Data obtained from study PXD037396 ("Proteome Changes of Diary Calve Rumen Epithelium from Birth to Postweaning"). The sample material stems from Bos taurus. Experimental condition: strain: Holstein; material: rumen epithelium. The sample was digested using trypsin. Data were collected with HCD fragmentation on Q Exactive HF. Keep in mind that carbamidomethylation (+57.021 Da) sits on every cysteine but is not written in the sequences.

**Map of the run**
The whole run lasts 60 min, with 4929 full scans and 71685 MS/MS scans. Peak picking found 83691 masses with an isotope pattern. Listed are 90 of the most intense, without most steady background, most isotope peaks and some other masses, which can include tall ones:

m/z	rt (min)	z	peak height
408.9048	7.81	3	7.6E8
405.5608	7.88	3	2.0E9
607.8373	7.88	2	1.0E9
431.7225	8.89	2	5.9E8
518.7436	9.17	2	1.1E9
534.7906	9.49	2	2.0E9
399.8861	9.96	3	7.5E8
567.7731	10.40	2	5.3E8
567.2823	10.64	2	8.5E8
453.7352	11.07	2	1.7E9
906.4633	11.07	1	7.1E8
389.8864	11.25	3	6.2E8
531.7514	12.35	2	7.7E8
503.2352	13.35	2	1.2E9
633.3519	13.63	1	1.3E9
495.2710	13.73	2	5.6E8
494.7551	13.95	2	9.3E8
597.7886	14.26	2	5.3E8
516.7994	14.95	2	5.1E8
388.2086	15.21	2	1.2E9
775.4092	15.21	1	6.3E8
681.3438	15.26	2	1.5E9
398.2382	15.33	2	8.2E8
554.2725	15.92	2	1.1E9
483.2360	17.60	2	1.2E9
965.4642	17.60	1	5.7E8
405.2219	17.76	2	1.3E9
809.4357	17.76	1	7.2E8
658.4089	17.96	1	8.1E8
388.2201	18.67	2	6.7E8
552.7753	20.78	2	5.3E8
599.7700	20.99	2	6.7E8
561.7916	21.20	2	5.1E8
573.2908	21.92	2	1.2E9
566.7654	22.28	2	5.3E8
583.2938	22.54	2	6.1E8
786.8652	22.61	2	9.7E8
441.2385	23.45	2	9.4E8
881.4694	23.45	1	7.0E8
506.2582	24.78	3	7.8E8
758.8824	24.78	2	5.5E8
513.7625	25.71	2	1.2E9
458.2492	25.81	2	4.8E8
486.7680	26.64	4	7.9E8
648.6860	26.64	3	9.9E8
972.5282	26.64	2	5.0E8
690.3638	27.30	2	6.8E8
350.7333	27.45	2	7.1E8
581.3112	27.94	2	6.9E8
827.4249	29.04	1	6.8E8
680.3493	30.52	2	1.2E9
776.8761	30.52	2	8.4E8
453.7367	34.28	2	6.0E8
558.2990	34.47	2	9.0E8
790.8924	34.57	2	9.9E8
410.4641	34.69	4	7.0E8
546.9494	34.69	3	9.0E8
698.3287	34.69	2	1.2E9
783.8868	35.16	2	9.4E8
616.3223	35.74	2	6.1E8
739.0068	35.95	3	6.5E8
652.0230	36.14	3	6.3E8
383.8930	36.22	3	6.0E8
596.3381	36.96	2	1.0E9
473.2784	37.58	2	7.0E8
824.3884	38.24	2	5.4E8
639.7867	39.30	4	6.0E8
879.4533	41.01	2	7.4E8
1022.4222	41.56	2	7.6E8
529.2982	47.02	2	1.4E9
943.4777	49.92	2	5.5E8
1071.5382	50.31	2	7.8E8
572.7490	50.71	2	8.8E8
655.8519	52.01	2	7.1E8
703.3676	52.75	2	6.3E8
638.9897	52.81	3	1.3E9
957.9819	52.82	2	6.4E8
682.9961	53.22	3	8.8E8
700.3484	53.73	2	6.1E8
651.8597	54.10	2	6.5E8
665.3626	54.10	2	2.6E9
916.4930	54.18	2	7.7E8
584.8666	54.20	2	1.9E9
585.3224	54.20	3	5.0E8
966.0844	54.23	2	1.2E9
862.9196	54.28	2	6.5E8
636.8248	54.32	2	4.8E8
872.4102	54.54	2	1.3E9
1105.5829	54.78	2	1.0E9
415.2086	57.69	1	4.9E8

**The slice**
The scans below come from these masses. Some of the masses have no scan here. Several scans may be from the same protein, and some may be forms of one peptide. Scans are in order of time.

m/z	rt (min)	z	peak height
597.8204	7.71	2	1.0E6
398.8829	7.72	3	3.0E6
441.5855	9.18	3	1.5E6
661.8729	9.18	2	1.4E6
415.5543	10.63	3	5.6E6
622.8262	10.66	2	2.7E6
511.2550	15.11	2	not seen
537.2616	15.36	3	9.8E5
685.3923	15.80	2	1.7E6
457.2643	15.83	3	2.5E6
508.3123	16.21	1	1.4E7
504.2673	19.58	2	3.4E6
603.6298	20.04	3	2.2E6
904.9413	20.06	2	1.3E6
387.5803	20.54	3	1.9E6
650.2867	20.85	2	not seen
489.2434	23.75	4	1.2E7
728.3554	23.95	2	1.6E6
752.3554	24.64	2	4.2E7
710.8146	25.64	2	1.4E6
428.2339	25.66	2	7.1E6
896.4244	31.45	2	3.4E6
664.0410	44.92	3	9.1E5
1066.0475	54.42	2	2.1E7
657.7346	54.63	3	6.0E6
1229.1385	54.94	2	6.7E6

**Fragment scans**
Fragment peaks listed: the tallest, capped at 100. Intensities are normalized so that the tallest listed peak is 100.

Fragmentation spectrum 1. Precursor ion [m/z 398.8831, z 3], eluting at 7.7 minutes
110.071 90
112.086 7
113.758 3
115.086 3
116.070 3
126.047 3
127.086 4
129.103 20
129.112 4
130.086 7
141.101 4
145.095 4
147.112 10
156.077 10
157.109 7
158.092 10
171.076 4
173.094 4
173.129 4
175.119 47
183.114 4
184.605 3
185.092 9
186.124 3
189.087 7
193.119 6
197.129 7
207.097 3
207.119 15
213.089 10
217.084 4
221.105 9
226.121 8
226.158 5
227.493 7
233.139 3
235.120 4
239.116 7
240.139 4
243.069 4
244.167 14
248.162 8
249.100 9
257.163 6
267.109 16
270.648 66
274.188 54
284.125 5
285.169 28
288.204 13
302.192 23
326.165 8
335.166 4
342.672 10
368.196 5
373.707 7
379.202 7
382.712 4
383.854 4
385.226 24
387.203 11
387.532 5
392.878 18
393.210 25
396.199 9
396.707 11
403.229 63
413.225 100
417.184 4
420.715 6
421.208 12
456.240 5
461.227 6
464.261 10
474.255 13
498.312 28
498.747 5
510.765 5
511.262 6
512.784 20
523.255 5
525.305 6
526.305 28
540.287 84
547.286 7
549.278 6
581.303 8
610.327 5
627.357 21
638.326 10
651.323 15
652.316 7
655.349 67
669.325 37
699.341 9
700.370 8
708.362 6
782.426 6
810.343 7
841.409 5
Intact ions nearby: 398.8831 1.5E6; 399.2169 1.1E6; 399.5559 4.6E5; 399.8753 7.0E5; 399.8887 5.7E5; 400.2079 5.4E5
Peptide: RQQLEHEVR
Probability: 99%
Protein: Periplakin (PPL, F1N2K8)
Labelled peaks:
- 175.12: y1
- 274.19: y2
- 403.23: y3
- 540.29: y4
- 270.65: y4^2
- 669.33: y5
- 335.17: y5^2
- 782.43: y6
- 285.17: b2
- 413.23: b3
- 207.12: b3^2
- 526.31: b4
- 655.35: b5
- 396.71: b6^2
- 461.23: b7^2
- 510.77: b8^2
- 157.11: y1-H2O
- 158.09: y1-NH3
- 257.16: y2-NH3
- 523.26: y4-NH3
- 651.32: y5-H2O
- 652.32: y5-NH3
- 326.17: y5-H2O^2
- 382.71: y6-H2O^2
- 511.26: y8-NH3^2
- 396.20: b3-NH3
- 638.33: b5-NH3
- 129.11: a1
- 385.23: a3
- 498.31: a4
- 627.36: a5
- 392.88: precursor-H2O^3
- 393.21: precursor-NH3^3
- 267.11: int(EH)
- 110.07: immonium H
- 112.09: immonium R-NH3

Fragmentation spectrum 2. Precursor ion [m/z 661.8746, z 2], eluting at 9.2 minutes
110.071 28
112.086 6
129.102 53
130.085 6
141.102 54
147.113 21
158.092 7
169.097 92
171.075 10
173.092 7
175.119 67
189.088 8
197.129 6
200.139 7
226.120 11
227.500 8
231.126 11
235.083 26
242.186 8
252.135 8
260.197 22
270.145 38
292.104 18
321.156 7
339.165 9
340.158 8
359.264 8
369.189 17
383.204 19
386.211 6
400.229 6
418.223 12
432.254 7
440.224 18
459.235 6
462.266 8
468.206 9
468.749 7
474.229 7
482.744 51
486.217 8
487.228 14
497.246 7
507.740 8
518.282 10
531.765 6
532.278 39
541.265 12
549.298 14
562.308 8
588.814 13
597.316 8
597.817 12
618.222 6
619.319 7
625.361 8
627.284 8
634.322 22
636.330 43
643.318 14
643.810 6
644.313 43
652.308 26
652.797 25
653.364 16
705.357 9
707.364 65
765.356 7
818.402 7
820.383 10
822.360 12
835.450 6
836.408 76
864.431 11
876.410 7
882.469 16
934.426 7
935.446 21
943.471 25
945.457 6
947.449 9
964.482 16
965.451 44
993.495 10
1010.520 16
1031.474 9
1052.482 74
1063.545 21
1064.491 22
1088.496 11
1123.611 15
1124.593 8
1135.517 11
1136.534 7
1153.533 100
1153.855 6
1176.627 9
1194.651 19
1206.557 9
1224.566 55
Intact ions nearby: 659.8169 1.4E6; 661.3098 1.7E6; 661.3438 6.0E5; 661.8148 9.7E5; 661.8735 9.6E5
Peptide: KALQEQHEVLK
Probability: 99%
Protein: Periplakin (PPL, F1N2K8)
Labelled peaks:
- 147.11: y1
- 260.20: y2
- 359.26: y3
- 625.36: y5
- 882.47: y7
- 1010.52: y8
- 1123.61: y9
- 562.31: y9^2
- 1194.65: y10
- 597.82: y10^2
- 200.14: b2
- 835.45: b7
- 418.22: b7^2
- 964.48: b8
- 482.74: b8^2
- 1063.55: b9
- 532.28: b9^2
- 1176.63: b10
- 588.81: b10^2
- 129.10: y1-H2O
- 130.09: y1-NH3
- 242.19: y2-H2O
- 993.50: y8-NH3
- 497.25: y8-NH3^2
- 818.40: b7-NH3
- 947.45: b8-NH3
- 474.23: b8-NH3^2
- 653.36: precursor-NH3^2
- 110.07: immonium H

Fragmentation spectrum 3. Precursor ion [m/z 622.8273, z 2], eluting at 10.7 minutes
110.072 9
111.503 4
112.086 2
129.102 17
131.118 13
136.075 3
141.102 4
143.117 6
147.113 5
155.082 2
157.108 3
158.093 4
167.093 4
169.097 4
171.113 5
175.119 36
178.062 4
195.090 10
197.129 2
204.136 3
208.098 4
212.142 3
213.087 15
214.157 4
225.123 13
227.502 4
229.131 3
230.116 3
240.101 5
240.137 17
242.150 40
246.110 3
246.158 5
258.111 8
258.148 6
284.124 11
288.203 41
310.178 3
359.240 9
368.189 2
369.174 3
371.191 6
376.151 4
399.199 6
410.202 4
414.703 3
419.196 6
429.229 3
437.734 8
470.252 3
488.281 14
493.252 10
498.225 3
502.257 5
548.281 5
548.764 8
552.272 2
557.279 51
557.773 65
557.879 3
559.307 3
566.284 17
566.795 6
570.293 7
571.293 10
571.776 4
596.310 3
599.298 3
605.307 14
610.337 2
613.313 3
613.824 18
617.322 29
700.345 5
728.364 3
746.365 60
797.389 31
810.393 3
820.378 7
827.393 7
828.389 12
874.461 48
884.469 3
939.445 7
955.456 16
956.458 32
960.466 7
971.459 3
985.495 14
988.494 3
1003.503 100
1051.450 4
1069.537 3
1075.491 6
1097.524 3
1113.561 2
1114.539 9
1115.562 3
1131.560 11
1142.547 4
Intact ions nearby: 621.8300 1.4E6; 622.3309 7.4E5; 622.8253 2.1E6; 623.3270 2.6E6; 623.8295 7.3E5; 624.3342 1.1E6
Peptide: IQEKEEELAR
Probability: 99%
Protein: Periplakin (PPL, F1N2K8)
Labelled peaks:
- 175.12: y1
- 246.16: y2
- 359.24: y3
- 488.28: y4
- 617.32: y5
- 746.37: y6
- 874.46: y7
- 437.73: y7^2
- 1003.50: y8
- 502.26: y8^2
- 1131.56: y9
- 566.28: y9^2
- 242.15: b2
- 371.19: b3
- 157.11: y1-H2O
- 158.09: y1-NH3
- 229.13: y2-NH3
- 985.50: y8-H2O
- 493.25: y8-H2O^2
- 1113.56: y9-H2O
- 1114.54: y9-NH3
- 557.28: y9-H2O^2
- 557.77: y9-NH3^2
- 225.12: b2-NH3
- 214.16: a2
- 613.82: precursor-H2O^2
- 112.09: immonium R-NH3

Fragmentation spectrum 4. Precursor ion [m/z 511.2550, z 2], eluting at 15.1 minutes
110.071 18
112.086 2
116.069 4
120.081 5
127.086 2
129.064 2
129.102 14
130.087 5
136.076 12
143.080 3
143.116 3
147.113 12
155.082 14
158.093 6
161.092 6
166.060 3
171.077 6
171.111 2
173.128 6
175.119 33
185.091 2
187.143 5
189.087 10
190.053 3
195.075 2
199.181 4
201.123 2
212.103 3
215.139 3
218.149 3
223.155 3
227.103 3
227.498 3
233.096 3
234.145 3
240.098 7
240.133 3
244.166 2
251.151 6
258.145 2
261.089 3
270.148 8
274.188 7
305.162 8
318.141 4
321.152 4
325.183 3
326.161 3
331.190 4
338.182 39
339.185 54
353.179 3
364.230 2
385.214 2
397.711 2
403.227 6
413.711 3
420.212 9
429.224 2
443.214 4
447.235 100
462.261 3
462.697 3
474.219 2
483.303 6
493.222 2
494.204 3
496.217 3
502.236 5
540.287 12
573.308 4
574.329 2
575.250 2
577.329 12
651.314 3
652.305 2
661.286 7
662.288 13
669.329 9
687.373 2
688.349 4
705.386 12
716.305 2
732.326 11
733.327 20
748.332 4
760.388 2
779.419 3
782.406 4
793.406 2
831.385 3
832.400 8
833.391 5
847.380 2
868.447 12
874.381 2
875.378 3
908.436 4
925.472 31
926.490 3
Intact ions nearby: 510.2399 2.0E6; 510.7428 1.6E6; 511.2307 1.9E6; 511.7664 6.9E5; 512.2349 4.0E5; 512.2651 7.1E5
Against scan 1, the neutral mass is about 173.13 Da lighter. Shared peaks include that scan's y1, y2, y3, y4 and y5. Moved by the same mass: scan 1's b3 to 240.10 (b2 here), b4 to 353.18 (b3 here).
Peptide: (pyro)-QQLEHEVR
Probability: 99%
Protein: Periplakin (PPL, F1N2K8)
Labelled peaks:
- 175.12: y1
- 274.19: y2
- 403.23: y3
- 540.29: y4
- 669.33: y5
- 782.41: y6
- 240.10: b2
- 353.18: b3
- 748.33: b6
- 847.38: b7
- 158.09: y1-NH3
- 385.21: y3-H2O
- 651.31: y5-H2O
- 652.31: y5-NH3
- 326.16: y5-H2O^2
- 447.24: y7-NH3^2
- 212.10: a2
- 325.18: a3
- 110.07: immonium H
- 112.09: immonium R-NH3

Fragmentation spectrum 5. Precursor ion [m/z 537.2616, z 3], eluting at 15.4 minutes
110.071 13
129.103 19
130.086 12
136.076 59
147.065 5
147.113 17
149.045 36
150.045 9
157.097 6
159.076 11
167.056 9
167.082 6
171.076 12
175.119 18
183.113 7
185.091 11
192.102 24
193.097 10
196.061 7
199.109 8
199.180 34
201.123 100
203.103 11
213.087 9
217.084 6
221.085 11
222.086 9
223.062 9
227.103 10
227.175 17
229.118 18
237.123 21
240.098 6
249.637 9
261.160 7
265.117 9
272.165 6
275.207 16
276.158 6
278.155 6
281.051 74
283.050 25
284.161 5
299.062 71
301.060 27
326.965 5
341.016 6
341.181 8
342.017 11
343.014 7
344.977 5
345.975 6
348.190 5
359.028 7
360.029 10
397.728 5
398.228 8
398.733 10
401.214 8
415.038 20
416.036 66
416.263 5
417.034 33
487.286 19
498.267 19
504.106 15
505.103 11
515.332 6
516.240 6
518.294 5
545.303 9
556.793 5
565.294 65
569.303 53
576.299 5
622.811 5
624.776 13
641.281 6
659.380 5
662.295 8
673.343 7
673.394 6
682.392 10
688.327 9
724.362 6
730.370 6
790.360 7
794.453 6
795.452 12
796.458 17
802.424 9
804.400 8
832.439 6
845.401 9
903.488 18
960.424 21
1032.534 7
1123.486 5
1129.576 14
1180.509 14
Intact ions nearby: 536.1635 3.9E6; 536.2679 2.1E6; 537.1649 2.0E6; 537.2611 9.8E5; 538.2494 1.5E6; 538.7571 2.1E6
Peptide: YTTDPETEKELQR
Probability: 99%
Protein: Periplakin (PPL, F1N2K8)
Labelled peaks:
- 175.12: y1
- 416.26: y3
- 545.30: y4
- 673.39: y5
- 903.49: y7
- 1032.53: y8
- 1129.58: y9
- 565.29: y9^2
- 622.81: y10^2
- 673.34: y11^2
- 265.12: b2
- 556.79: y9-NH3^2
- 237.12: a2
- 136.08: immonium Y

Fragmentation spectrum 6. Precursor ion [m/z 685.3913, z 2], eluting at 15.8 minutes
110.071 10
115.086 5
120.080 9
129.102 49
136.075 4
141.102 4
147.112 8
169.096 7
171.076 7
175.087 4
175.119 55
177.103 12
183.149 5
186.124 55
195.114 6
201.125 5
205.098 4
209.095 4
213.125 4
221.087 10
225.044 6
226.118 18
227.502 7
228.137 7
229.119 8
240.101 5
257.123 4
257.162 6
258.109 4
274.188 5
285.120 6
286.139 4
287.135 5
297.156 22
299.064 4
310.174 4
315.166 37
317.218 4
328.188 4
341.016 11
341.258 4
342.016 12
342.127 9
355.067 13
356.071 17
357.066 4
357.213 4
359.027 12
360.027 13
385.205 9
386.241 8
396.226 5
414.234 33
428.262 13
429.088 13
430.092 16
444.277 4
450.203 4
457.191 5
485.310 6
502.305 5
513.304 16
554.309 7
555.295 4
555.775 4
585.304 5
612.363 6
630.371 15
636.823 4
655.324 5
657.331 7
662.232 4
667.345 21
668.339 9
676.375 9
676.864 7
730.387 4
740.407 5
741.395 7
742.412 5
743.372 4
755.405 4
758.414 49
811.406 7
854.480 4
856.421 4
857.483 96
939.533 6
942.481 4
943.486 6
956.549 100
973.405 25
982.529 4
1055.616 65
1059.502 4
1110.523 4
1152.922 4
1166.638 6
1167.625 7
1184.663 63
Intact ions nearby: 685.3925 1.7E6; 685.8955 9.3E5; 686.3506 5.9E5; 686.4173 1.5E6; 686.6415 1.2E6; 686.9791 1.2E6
Peptide: GKEVVVQQEVVR
Probability: 99%
Protein: Periplakin (PPL, F1N2K8)
Labelled peaks:
- 175.12: y1
- 274.19: y2
- 758.41: y6
- 857.48: y7
- 956.55: y8
- 1055.62: y9
- 1184.66: y10
- 186.12: b2
- 315.17: b3
- 414.23: b4
- 513.30: b5
- 257.16: y2-NH3
- 740.41: y6-H2O
- 741.40: y6-NH3
- 939.53: y8-NH3
- 1167.63: y10-NH3
- 169.10: b2-NH3
- 297.16: b3-H2O
- 396.23: b4-H2O
- 386.24: a4
- 485.31: a5
- 201.13: int(EV-CO)
- 229.12: int(EV)
- 257.12: int(QQ)
- 258.11: int(QE)
- 310.17: int(EVV-H2O)
- 328.19: int(EVV)
- 357.21: int(KEV)

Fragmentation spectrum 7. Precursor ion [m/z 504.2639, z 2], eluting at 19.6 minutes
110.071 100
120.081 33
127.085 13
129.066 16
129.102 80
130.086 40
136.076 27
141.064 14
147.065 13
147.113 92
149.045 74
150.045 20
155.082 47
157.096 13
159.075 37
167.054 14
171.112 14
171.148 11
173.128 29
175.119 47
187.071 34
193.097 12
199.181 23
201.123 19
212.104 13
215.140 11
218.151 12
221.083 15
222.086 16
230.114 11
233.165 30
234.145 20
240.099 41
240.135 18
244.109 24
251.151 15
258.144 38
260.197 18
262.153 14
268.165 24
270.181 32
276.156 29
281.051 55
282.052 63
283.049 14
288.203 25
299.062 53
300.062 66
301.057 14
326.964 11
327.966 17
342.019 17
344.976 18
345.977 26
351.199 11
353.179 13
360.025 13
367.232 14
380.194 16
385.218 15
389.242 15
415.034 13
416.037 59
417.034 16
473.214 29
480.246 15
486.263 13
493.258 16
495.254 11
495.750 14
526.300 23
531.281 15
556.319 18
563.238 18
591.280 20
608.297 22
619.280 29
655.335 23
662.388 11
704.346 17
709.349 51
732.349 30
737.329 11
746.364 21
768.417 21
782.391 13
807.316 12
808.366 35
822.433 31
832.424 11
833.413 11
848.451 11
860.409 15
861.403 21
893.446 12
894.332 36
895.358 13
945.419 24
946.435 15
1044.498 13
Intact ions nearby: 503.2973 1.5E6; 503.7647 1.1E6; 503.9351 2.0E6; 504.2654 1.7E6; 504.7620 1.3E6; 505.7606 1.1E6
Peptide: (pyro)-QQLEHLEK
Probability: 99%
Protein: Periplakin (PPL, F1N2K8)
Labelled peaks:
- 147.11: y1
- 276.16: y2
- 389.24: y3
- 526.30: y4
- 655.34: y5
- 768.42: y6
- 240.10: b2
- 353.18: b3
- 619.28: b5
- 861.40: b7
- 129.10: y1-H2O
- 130.09: y1-NH3
- 258.14: y2-H2O
- 222.09: b2-H2O
- 212.10: a2
- 833.41: a7
- 495.25: precursor-H2O^2
- 495.75: precursor-NH3^2
- 380.19: int(LEH)
- 110.07: immonium H

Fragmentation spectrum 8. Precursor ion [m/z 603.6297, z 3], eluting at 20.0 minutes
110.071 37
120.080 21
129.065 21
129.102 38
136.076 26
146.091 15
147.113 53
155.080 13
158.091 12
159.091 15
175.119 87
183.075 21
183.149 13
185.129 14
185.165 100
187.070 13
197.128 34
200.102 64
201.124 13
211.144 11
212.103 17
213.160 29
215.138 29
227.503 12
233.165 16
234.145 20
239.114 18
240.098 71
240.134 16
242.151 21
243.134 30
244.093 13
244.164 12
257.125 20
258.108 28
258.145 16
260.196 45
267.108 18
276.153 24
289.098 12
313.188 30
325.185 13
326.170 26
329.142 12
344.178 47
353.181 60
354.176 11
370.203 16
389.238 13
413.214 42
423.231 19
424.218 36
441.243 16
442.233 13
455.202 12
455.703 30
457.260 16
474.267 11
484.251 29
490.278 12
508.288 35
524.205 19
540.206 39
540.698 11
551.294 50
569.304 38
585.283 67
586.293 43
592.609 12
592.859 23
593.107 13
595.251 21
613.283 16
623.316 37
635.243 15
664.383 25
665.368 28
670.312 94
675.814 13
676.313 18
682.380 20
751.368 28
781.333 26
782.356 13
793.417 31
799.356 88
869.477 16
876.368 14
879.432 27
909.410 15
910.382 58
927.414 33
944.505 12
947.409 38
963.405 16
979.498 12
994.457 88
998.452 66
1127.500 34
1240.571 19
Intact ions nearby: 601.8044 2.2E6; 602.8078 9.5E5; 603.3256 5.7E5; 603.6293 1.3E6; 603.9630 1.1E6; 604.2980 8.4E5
Peptide: QQLAQLEAQEGEAHEK
Probability: 99%
Protein: Periplakin (PPL, F1N2K8)
Labelled peaks:
- 147.11: y1
- 276.15: y2
- 413.21: y3
- 484.25: y4
- 613.28: y5
- 670.31: y6
- 799.36: y7
- 927.41: y8
- 998.45: y9
- 1127.50: y10
- 1240.57: y11
- 257.13: b2
- 370.20: b3
- 441.24: b4
- 569.30: b5
- 682.38: b6
- 129.10: y1-H2O
- 258.15: y2-H2O
- 781.33: y7-H2O
- 909.41: y8-H2O
- 910.38: y8-NH3
- 455.20: y8-H2O^2
- 455.70: y8-NH3^2
- 675.81: y12-H2O^2
- 676.31: y12-NH3^2
- 239.11: b2-H2O
- 240.10: b2-NH3
- 353.18: b3-NH3
- 423.23: b4-H2O
- 424.22: b4-NH3
- 551.29: b5-H2O
- 664.38: b6-H2O
- 665.37: b6-NH3
- 793.42: b7-H2O
- 185.13: int(LA)
- 187.07: int(EG)
- 200.10: int(AQ)
- 215.14: int(LE-CO)
- 242.15: int(QL)
- 243.13: int(LE)
- 258.11: int(QE)
- 267.11: int(HE)
- 313.19: int(QLA)
- 110.07: immonium H

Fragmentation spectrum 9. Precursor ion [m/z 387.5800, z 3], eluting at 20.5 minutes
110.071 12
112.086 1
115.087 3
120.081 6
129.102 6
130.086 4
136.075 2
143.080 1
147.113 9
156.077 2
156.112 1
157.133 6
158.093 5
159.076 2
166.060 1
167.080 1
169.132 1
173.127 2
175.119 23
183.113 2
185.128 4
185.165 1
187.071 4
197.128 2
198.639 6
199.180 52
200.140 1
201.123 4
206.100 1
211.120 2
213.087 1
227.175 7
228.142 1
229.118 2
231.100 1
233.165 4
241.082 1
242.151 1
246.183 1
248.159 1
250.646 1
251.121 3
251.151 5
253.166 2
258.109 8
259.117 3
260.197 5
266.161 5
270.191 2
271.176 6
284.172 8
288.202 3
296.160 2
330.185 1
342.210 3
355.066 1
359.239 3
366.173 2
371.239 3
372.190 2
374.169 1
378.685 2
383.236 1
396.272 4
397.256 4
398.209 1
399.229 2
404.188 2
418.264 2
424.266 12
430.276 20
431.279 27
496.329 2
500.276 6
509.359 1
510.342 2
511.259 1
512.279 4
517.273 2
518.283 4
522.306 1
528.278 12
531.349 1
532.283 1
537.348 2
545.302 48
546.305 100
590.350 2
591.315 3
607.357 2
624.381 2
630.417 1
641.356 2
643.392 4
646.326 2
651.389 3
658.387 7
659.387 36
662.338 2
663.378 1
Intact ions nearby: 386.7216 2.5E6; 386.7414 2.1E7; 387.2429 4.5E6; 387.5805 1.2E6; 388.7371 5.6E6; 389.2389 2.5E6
Peptide: ARPVINILHK
Probability: 90%
Protein: Integrin alpha-3 (ITGA3, F1MMS9)
Labelled peaks:
- 147.11: y1
- 284.17: y2
- 397.26: y3
- 510.34: y4
- 624.38: y5
- 228.14: b2
- 424.27: b4
- 537.35: b5
- 651.39: b6
- 129.10: y1-H2O
- 130.09: y1-NH3
- 266.16: y2-H2O
- 607.36: y5-NH3
- 211.12: b2-NH3
- 430.28: b8-H2O^2
- 396.27: a4
- 509.36: a5
- 110.07: immonium H
- 112.09: immonium R-NH3

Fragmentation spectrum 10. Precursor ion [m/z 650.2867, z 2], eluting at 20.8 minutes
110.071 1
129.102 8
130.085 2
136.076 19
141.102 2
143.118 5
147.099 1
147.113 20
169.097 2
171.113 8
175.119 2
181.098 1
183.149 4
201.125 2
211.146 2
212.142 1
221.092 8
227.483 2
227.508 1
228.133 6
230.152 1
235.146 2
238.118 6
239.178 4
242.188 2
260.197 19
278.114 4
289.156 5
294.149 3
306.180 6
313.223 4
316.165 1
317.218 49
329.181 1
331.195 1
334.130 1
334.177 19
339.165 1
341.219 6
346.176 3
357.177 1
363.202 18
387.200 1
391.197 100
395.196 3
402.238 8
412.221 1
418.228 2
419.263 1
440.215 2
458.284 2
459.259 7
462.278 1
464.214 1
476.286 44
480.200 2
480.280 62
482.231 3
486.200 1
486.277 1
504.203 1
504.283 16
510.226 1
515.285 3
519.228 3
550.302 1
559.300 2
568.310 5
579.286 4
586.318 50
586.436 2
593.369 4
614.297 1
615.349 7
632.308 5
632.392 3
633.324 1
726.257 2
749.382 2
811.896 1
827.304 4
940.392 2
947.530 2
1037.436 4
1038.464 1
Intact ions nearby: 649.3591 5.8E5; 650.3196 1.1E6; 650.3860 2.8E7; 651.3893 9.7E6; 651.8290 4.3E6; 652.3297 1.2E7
Peptide: unknown

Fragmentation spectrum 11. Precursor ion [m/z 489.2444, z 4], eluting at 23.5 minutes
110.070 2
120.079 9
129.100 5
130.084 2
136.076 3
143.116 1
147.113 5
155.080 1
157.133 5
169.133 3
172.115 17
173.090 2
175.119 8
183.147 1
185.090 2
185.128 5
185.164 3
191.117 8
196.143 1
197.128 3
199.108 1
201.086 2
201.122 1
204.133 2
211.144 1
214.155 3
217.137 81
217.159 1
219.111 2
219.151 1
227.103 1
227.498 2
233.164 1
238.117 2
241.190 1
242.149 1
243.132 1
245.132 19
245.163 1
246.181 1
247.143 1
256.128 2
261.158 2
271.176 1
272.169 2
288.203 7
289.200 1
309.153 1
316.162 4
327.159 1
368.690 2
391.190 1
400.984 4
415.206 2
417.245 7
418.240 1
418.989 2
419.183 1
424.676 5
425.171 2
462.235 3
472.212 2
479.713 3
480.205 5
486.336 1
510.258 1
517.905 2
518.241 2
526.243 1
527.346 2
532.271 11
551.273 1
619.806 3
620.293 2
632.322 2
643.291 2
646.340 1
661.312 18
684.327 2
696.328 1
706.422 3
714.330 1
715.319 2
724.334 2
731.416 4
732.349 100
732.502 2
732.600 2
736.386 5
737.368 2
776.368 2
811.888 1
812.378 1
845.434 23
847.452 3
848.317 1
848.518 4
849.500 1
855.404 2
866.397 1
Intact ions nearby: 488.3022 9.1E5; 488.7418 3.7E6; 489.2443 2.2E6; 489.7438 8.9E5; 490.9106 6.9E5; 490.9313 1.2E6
Peptide: AFLASPEHMNRPIN(deam)GNGK
Probability: 40%
Other candidates: AFLASPEHMNRPINGN(deam)GK, 25%; AFLASPEHMN(deam)RPINGNGK, 15%; anything else, 20%
The site of the modification is ambiguous.
Protein: Glutathione S-transferase P (GSTP1, P28801)
Labelled peaks under the best match:
- 147.11: y1
- 204.13: y2
- 551.27: y10^2
- 619.81: y11^2
- 684.33: y12^2
- 776.37: y14^2
- 811.89: y15^2
- 219.11: b2
- 130.08: y1-NH3
- 724.33: y13-NH3^2
- 191.12: a2
- 110.07: immonium H
- 120.08: immonium F

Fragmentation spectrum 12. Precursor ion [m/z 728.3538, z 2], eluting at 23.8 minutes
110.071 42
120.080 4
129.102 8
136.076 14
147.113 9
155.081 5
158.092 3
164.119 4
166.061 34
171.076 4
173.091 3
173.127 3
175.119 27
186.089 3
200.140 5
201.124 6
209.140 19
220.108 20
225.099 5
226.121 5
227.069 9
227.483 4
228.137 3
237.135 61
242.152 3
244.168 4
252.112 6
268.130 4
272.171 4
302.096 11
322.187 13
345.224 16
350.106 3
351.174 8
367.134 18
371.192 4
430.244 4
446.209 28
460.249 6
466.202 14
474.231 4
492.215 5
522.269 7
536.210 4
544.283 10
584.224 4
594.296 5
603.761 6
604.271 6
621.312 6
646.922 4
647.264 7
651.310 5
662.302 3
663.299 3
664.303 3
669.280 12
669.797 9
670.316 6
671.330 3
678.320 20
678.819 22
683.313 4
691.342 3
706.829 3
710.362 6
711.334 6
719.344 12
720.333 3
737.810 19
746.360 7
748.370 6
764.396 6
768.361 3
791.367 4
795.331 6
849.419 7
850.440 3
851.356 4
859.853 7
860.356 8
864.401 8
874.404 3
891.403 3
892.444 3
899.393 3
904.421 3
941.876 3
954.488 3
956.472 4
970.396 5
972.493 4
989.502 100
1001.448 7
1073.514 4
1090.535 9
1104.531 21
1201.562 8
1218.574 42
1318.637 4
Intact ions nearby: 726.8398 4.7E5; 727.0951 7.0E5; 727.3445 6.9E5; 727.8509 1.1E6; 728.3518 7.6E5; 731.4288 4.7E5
Peptide: VHNDPQLEAEFR isolated at M+1
Probability: 99%
Protein: Periplakin (PPL, F1N2K8)
Labelled peaks:
- 175.12: y1
- 322.19: y2
- 522.27: y4
- 651.31: y5
- 764.40: y6
- 892.44: y7
- 989.50: y8
- 1104.53: y9
- 1218.57: y10
- 678.32: y11^2
- 237.14: b2
- 351.17: b3
- 466.20: b4
- 158.09: y1-NH3
- 209.14: a2
- 719.34: precursor-NH3^2
- 242.15: int(QL)
- 367.13: int(HND)
- 371.19: int(QLE)
- 110.07: immonium H
- 120.08: immonium F
- 678.82: y11^2 isotope

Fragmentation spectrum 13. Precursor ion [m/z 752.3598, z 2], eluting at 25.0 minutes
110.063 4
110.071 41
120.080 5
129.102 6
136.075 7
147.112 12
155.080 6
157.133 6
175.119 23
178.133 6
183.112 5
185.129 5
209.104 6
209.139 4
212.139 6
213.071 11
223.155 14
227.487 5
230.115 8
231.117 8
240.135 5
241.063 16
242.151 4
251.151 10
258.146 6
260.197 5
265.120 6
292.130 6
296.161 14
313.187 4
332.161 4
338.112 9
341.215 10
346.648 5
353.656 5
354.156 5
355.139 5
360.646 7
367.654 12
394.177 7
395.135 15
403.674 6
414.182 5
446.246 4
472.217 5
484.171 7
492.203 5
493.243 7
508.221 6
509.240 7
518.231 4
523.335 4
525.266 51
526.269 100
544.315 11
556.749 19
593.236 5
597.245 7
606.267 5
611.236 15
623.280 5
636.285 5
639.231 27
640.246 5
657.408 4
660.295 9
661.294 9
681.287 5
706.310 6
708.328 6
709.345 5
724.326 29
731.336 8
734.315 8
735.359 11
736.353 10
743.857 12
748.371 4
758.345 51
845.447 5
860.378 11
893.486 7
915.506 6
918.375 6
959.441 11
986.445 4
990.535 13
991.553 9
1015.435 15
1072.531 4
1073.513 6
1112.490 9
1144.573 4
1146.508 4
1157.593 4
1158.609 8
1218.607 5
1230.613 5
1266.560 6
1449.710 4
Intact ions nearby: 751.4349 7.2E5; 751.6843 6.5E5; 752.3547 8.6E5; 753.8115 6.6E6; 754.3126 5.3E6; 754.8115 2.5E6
Peptide: ICGTIVEAPSDADR
Probability: 90%
Protein: Histone PARylation factor 1 (HPF1, A2VDY4)
Labelled peaks:
- 175.12: y1
- 660.30: y6
- 731.34: y7
- 860.38: y8
- 959.44: y9
- 1072.53: y10
- 1230.61: y12
- 414.18: b4-H2O
- 743.86: precursor-NH3^2

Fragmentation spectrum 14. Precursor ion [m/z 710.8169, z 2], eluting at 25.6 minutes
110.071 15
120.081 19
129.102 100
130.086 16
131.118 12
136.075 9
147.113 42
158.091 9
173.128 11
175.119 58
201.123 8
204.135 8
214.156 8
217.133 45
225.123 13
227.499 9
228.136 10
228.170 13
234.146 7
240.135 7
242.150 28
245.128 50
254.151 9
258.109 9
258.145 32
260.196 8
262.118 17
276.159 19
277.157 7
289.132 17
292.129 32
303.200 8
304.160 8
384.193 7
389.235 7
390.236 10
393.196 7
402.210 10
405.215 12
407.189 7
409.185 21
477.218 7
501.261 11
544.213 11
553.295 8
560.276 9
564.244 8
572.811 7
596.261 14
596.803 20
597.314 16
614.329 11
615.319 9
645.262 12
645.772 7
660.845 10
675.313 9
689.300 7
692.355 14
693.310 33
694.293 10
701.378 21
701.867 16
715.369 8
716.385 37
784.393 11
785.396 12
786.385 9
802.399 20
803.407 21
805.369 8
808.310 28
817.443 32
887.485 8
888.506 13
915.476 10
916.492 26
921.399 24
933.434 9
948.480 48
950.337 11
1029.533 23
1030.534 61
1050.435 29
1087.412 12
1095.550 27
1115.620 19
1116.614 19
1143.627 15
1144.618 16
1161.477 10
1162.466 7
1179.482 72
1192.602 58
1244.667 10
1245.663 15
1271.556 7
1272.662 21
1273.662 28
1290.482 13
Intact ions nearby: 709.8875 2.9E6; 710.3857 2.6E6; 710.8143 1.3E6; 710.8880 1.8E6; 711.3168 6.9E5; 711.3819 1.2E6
Peptide: IQEELDEEMER
Probability: 99%
Protein: Periplakin (PPL, F1N2K8)
Labelled peaks:
- 175.12: y1
- 304.16: y2
- 564.24: y4
- 808.31: y6
- 921.40: y7
- 1050.44: y8
- 1179.48: y9
- 242.15: b2
- 158.09: y1-NH3
- 1161.48: y9-H2O
- 1162.47: y9-NH3
- 645.26: y10-H2O^2
- 645.77: y10-NH3^2
- 225.12: b2-NH3
- 214.16: a2
Another precursor seems to contribute: RNETLTSLNLEK (2+), giving y1 147.11, b5 614.33, b6 715.37, b7 802.40, b9 1029.53

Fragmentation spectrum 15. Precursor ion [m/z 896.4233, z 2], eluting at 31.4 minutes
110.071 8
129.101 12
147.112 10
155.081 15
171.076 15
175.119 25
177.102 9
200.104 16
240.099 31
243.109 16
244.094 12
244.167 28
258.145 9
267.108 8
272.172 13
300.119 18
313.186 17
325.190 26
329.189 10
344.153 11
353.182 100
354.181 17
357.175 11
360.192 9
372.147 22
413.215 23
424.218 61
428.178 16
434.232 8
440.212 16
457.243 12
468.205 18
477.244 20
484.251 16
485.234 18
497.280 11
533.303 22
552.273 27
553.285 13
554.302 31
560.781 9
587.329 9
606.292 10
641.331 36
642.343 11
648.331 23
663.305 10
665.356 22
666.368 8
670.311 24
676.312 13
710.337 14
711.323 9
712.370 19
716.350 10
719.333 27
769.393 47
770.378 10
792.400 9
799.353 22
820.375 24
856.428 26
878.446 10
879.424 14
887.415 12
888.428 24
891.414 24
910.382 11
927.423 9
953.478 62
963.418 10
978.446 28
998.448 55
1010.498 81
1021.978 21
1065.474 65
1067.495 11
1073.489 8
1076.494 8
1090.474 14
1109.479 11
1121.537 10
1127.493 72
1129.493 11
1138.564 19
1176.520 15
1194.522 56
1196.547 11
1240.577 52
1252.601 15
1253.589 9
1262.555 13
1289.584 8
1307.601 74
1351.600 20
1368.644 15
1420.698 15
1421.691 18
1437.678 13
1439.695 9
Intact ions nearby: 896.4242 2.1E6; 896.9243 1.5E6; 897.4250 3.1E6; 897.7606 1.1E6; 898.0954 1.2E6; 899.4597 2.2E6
Peptide: AGNELLESSAGDDASSLR
Probability: 85%
Other candidates: anything else, 15%
Protein: Microtubule actin crosslinking factor 1 (MACF1, A0AAA9T0L5)
Labelled peaks:
- 175.12: y1
- 533.30: y5
- 648.33: y6
- 820.38: y8
- 891.41: y9
- 978.45: y10
- 1065.47: y11
- 1194.52: y12
- 1307.60: y13
- 1420.70: y14
- 243.11: b3
- 372.15: b4
- 485.23: b5
- 1176.52: y12-H2O
- 1289.58: y13-H2O
- 468.21: b5-NH3
- 710.34: b7-NH3
- 1127.49: b12-NH3
- 344.15: a4
- 887.42: precursor-H2O^2
- 244.09: int(AGD)
- 357.18: int(NEL)
- 1421.69: y14 isotope

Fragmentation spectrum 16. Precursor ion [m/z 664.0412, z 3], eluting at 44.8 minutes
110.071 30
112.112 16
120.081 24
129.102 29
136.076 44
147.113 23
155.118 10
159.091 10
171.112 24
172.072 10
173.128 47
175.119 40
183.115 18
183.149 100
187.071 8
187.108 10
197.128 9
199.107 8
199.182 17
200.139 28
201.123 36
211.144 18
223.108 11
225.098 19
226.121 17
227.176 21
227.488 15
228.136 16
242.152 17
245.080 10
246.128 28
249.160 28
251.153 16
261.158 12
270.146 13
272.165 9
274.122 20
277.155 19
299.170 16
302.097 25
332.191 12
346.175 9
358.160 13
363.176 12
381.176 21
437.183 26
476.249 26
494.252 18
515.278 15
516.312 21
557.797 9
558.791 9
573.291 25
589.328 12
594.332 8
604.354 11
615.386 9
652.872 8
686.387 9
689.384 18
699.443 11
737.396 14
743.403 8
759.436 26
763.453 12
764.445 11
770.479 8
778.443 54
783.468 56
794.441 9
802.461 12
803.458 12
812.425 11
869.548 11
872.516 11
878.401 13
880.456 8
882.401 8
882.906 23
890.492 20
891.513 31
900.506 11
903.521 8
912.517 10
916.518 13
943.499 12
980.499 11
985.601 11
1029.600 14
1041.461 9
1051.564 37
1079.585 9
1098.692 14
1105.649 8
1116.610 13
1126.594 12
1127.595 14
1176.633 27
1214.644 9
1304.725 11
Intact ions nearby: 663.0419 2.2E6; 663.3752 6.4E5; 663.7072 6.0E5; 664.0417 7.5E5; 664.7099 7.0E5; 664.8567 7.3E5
Peptide: (+26)-ALPQHLKPFETLLSQNK
Probability: 65%
Other candidates: anything else, 35%
Protein: Glutathione S-transferase P (GSTP1, P28801), if the peptide is right
Labelled peaks:
- 147.11: y1
- 261.16: y2
- 476.25: y4
- 589.33: y5
- 803.46: y7
- 1079.59: y9
- 1176.63: y10
- 1304.73: y11
- 652.87: y11^2
- 890.49: y15^2
- 211.14: b2
- 686.39: b6
- 594.33: b10^2
- 129.10: y1-H2O
- 183.15: a2
- 110.07: immonium H
- 120.08: immonium F

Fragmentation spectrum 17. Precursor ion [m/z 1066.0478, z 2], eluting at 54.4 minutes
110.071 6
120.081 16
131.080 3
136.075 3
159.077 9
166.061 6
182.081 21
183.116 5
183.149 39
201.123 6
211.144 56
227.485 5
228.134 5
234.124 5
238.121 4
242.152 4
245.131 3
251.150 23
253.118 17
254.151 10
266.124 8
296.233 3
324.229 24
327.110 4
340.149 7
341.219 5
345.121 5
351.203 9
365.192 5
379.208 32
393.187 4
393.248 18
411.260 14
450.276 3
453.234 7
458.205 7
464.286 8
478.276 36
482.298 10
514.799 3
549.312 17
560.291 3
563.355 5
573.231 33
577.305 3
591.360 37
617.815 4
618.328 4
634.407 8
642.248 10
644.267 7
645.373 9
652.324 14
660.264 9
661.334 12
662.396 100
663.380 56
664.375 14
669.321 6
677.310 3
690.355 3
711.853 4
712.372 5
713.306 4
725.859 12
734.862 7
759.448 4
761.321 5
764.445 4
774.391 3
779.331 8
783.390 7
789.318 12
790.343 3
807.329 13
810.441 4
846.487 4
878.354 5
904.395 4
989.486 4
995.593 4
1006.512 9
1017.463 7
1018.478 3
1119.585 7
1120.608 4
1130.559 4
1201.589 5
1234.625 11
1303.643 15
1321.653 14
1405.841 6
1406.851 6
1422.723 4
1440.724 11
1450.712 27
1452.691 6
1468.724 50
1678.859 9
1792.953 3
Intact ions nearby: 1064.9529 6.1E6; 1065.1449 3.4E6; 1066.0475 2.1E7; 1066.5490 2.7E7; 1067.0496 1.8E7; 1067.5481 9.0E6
Peptide: IHQVLAPSCLDSFPLLSAY
Probability: 99%
Protein: Glutathione S-transferase P (GSTP1, P28801)
Labelled peaks:
- 182.08: y1
- 253.12: y2
- 340.15: y3
- 453.23: y4
- 810.44: y7
- 251.15: b2
- 379.21: b3
- 478.28: b4
- 591.36: b5
- 662.40: b6
- 759.45: b7
- 846.49: b8
- 1006.51: b9
- 1119.59: b10
- 1234.63: b11
- 617.82: b11^2
- 1321.65: b12
- 661.33: b12^2
- 1468.72: b13
- 734.86: b13^2
- 783.39: b14^2
- 1678.86: b15
- 645.37: b6-NH3
- 989.49: b9-NH3
- 1303.64: b12-H2O
- 652.32: b12-H2O^2
- 1450.71: b13-H2O
- 725.86: b13-H2O^2
- 774.39: b14-H2O^2
- 634.41: a6
- 1440.72: a13
- 131.08: int(SA-CO)
- 159.08: int(SA)
- 183.15: int(PL-CO)
- 201.12: int(LS)
- 211.14: int(PL)
- 228.13: int(QV)
- 266.12: int(HQ)
- 324.23: int(PLL)
- 327.11: int(PSC-H2O)
- 341.22: int(QVL)
- 345.12: int(PSC)
- 365.19: int(HQV)
- 411.26: int(PLLS)
- 458.21: int(PSCL)
- 482.30: int(PLLSA)
- 573.23: int(PSCLD)
- 660.26: int(PSCLDS)
- 110.07: immonium H
- 120.08: immonium F
- 136.08: immonium Y

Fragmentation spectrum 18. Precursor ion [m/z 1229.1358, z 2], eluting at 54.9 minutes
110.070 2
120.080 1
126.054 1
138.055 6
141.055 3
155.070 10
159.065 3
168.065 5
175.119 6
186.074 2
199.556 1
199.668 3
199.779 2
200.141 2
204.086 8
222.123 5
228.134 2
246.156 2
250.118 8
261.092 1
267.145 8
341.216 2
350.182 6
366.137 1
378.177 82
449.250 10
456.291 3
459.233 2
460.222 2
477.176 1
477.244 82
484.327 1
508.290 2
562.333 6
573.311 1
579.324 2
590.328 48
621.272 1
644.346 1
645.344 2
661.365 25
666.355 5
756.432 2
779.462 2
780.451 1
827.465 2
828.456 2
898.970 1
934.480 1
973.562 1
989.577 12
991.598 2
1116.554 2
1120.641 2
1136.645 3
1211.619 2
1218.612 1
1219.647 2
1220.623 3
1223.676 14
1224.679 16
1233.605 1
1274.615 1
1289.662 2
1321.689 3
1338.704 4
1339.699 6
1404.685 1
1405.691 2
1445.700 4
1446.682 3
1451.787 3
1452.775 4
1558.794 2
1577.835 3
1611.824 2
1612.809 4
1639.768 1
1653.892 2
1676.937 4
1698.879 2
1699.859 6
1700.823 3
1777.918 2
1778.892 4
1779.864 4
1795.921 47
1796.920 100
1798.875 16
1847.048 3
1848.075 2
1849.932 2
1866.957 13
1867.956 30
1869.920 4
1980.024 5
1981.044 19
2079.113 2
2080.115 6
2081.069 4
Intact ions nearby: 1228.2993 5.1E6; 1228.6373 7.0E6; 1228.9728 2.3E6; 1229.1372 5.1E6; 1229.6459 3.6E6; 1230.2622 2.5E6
Peptide: IHQVLAPSCLDSFPLLSAYVAR
Probability: 90%
Protein: Glutathione S-transferase P (GSTP1, P28801)
Labelled peaks:
- 175.12: y1
- 246.16: y2
- 508.29: y4
- 579.32: y5
- 666.36: y6
- 989.58: y9
- 1136.65: y10
- 1223.68: y11
- 1338.70: y12
- 1451.79: y13
- 1611.82: y14
- 1980.02: y18
- 1321.69: y12-NH3
- 1778.89: y16-NH3
- 110.07: immonium H
- 120.08: immonium F
- 1224.68: y11 isotope
- 1339.70: y12 isotope

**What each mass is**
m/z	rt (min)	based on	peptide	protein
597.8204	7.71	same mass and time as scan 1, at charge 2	RQQLEHEVR	PPL
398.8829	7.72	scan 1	RQQLEHEVR	PPL
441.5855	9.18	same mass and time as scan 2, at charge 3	KALQEQHEVLK	PPL
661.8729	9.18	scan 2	KALQEQHEVLK	PPL
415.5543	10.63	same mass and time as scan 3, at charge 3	IQEKEEELAR	PPL
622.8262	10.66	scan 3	IQEKEEELAR	PPL
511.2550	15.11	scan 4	(pyro)-QQLEHEVR	PPL
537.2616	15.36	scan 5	YTTDPETEKELQR	PPL
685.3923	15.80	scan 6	GKEVVVQQEVVR	PPL
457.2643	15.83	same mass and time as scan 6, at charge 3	GKEVVVQQEVVR	PPL
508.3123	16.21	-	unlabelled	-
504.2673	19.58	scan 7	(pyro)-QQLEHLEK	PPL
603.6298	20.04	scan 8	QQLAQLEAQEGEAHEK	PPL
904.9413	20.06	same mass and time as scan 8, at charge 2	QQLAQLEAQEGEAHEK	PPL
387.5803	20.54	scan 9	ARPVINILHK	ITGA3
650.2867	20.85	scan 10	unlabelled	-
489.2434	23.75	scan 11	AFLASPEHMNRPIN(deam)GNGK (site uncertain)	GSTP1
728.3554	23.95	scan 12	VHNDPQLEAEFR isolated at M+1	PPL
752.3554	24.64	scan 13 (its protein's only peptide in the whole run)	ICGTIVEAPSDADR	HPF1 (rests on one peptide)
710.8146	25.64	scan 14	IQEELDEEMER	PPL
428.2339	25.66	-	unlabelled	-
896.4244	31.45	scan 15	AGNELLESSAGDDASSLR	MACF1
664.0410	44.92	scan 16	(+26)-ALPQHLKPFETLLSQNK (uncertain)	GSTP1, if the peptide is right
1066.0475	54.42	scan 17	IHQVLAPSCLDSFPLLSAY	GSTP1
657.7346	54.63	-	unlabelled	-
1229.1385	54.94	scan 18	IHQVLAPSCLDSFPLLSAYVAR	GSTP1

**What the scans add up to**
- Scans 1, 2, 3, 4, 5, 6, 7, 8, 12 and 14: 10 peptides of Periplakin (PPL, F1N2K8). These scans cover residues 593-603, 1007-1026, 1172-1183, 1350-1362, 1448-1469, 1537-1552 and 1597-1604 of its 1871 residues.
- Scans 11, 17 and 18: 3 peptides of Glutathione S-transferase P (GSTP1, P28801). These scans cover residues 162-183 and 192-209 of its 210 residues. Scan 16 may belong here too.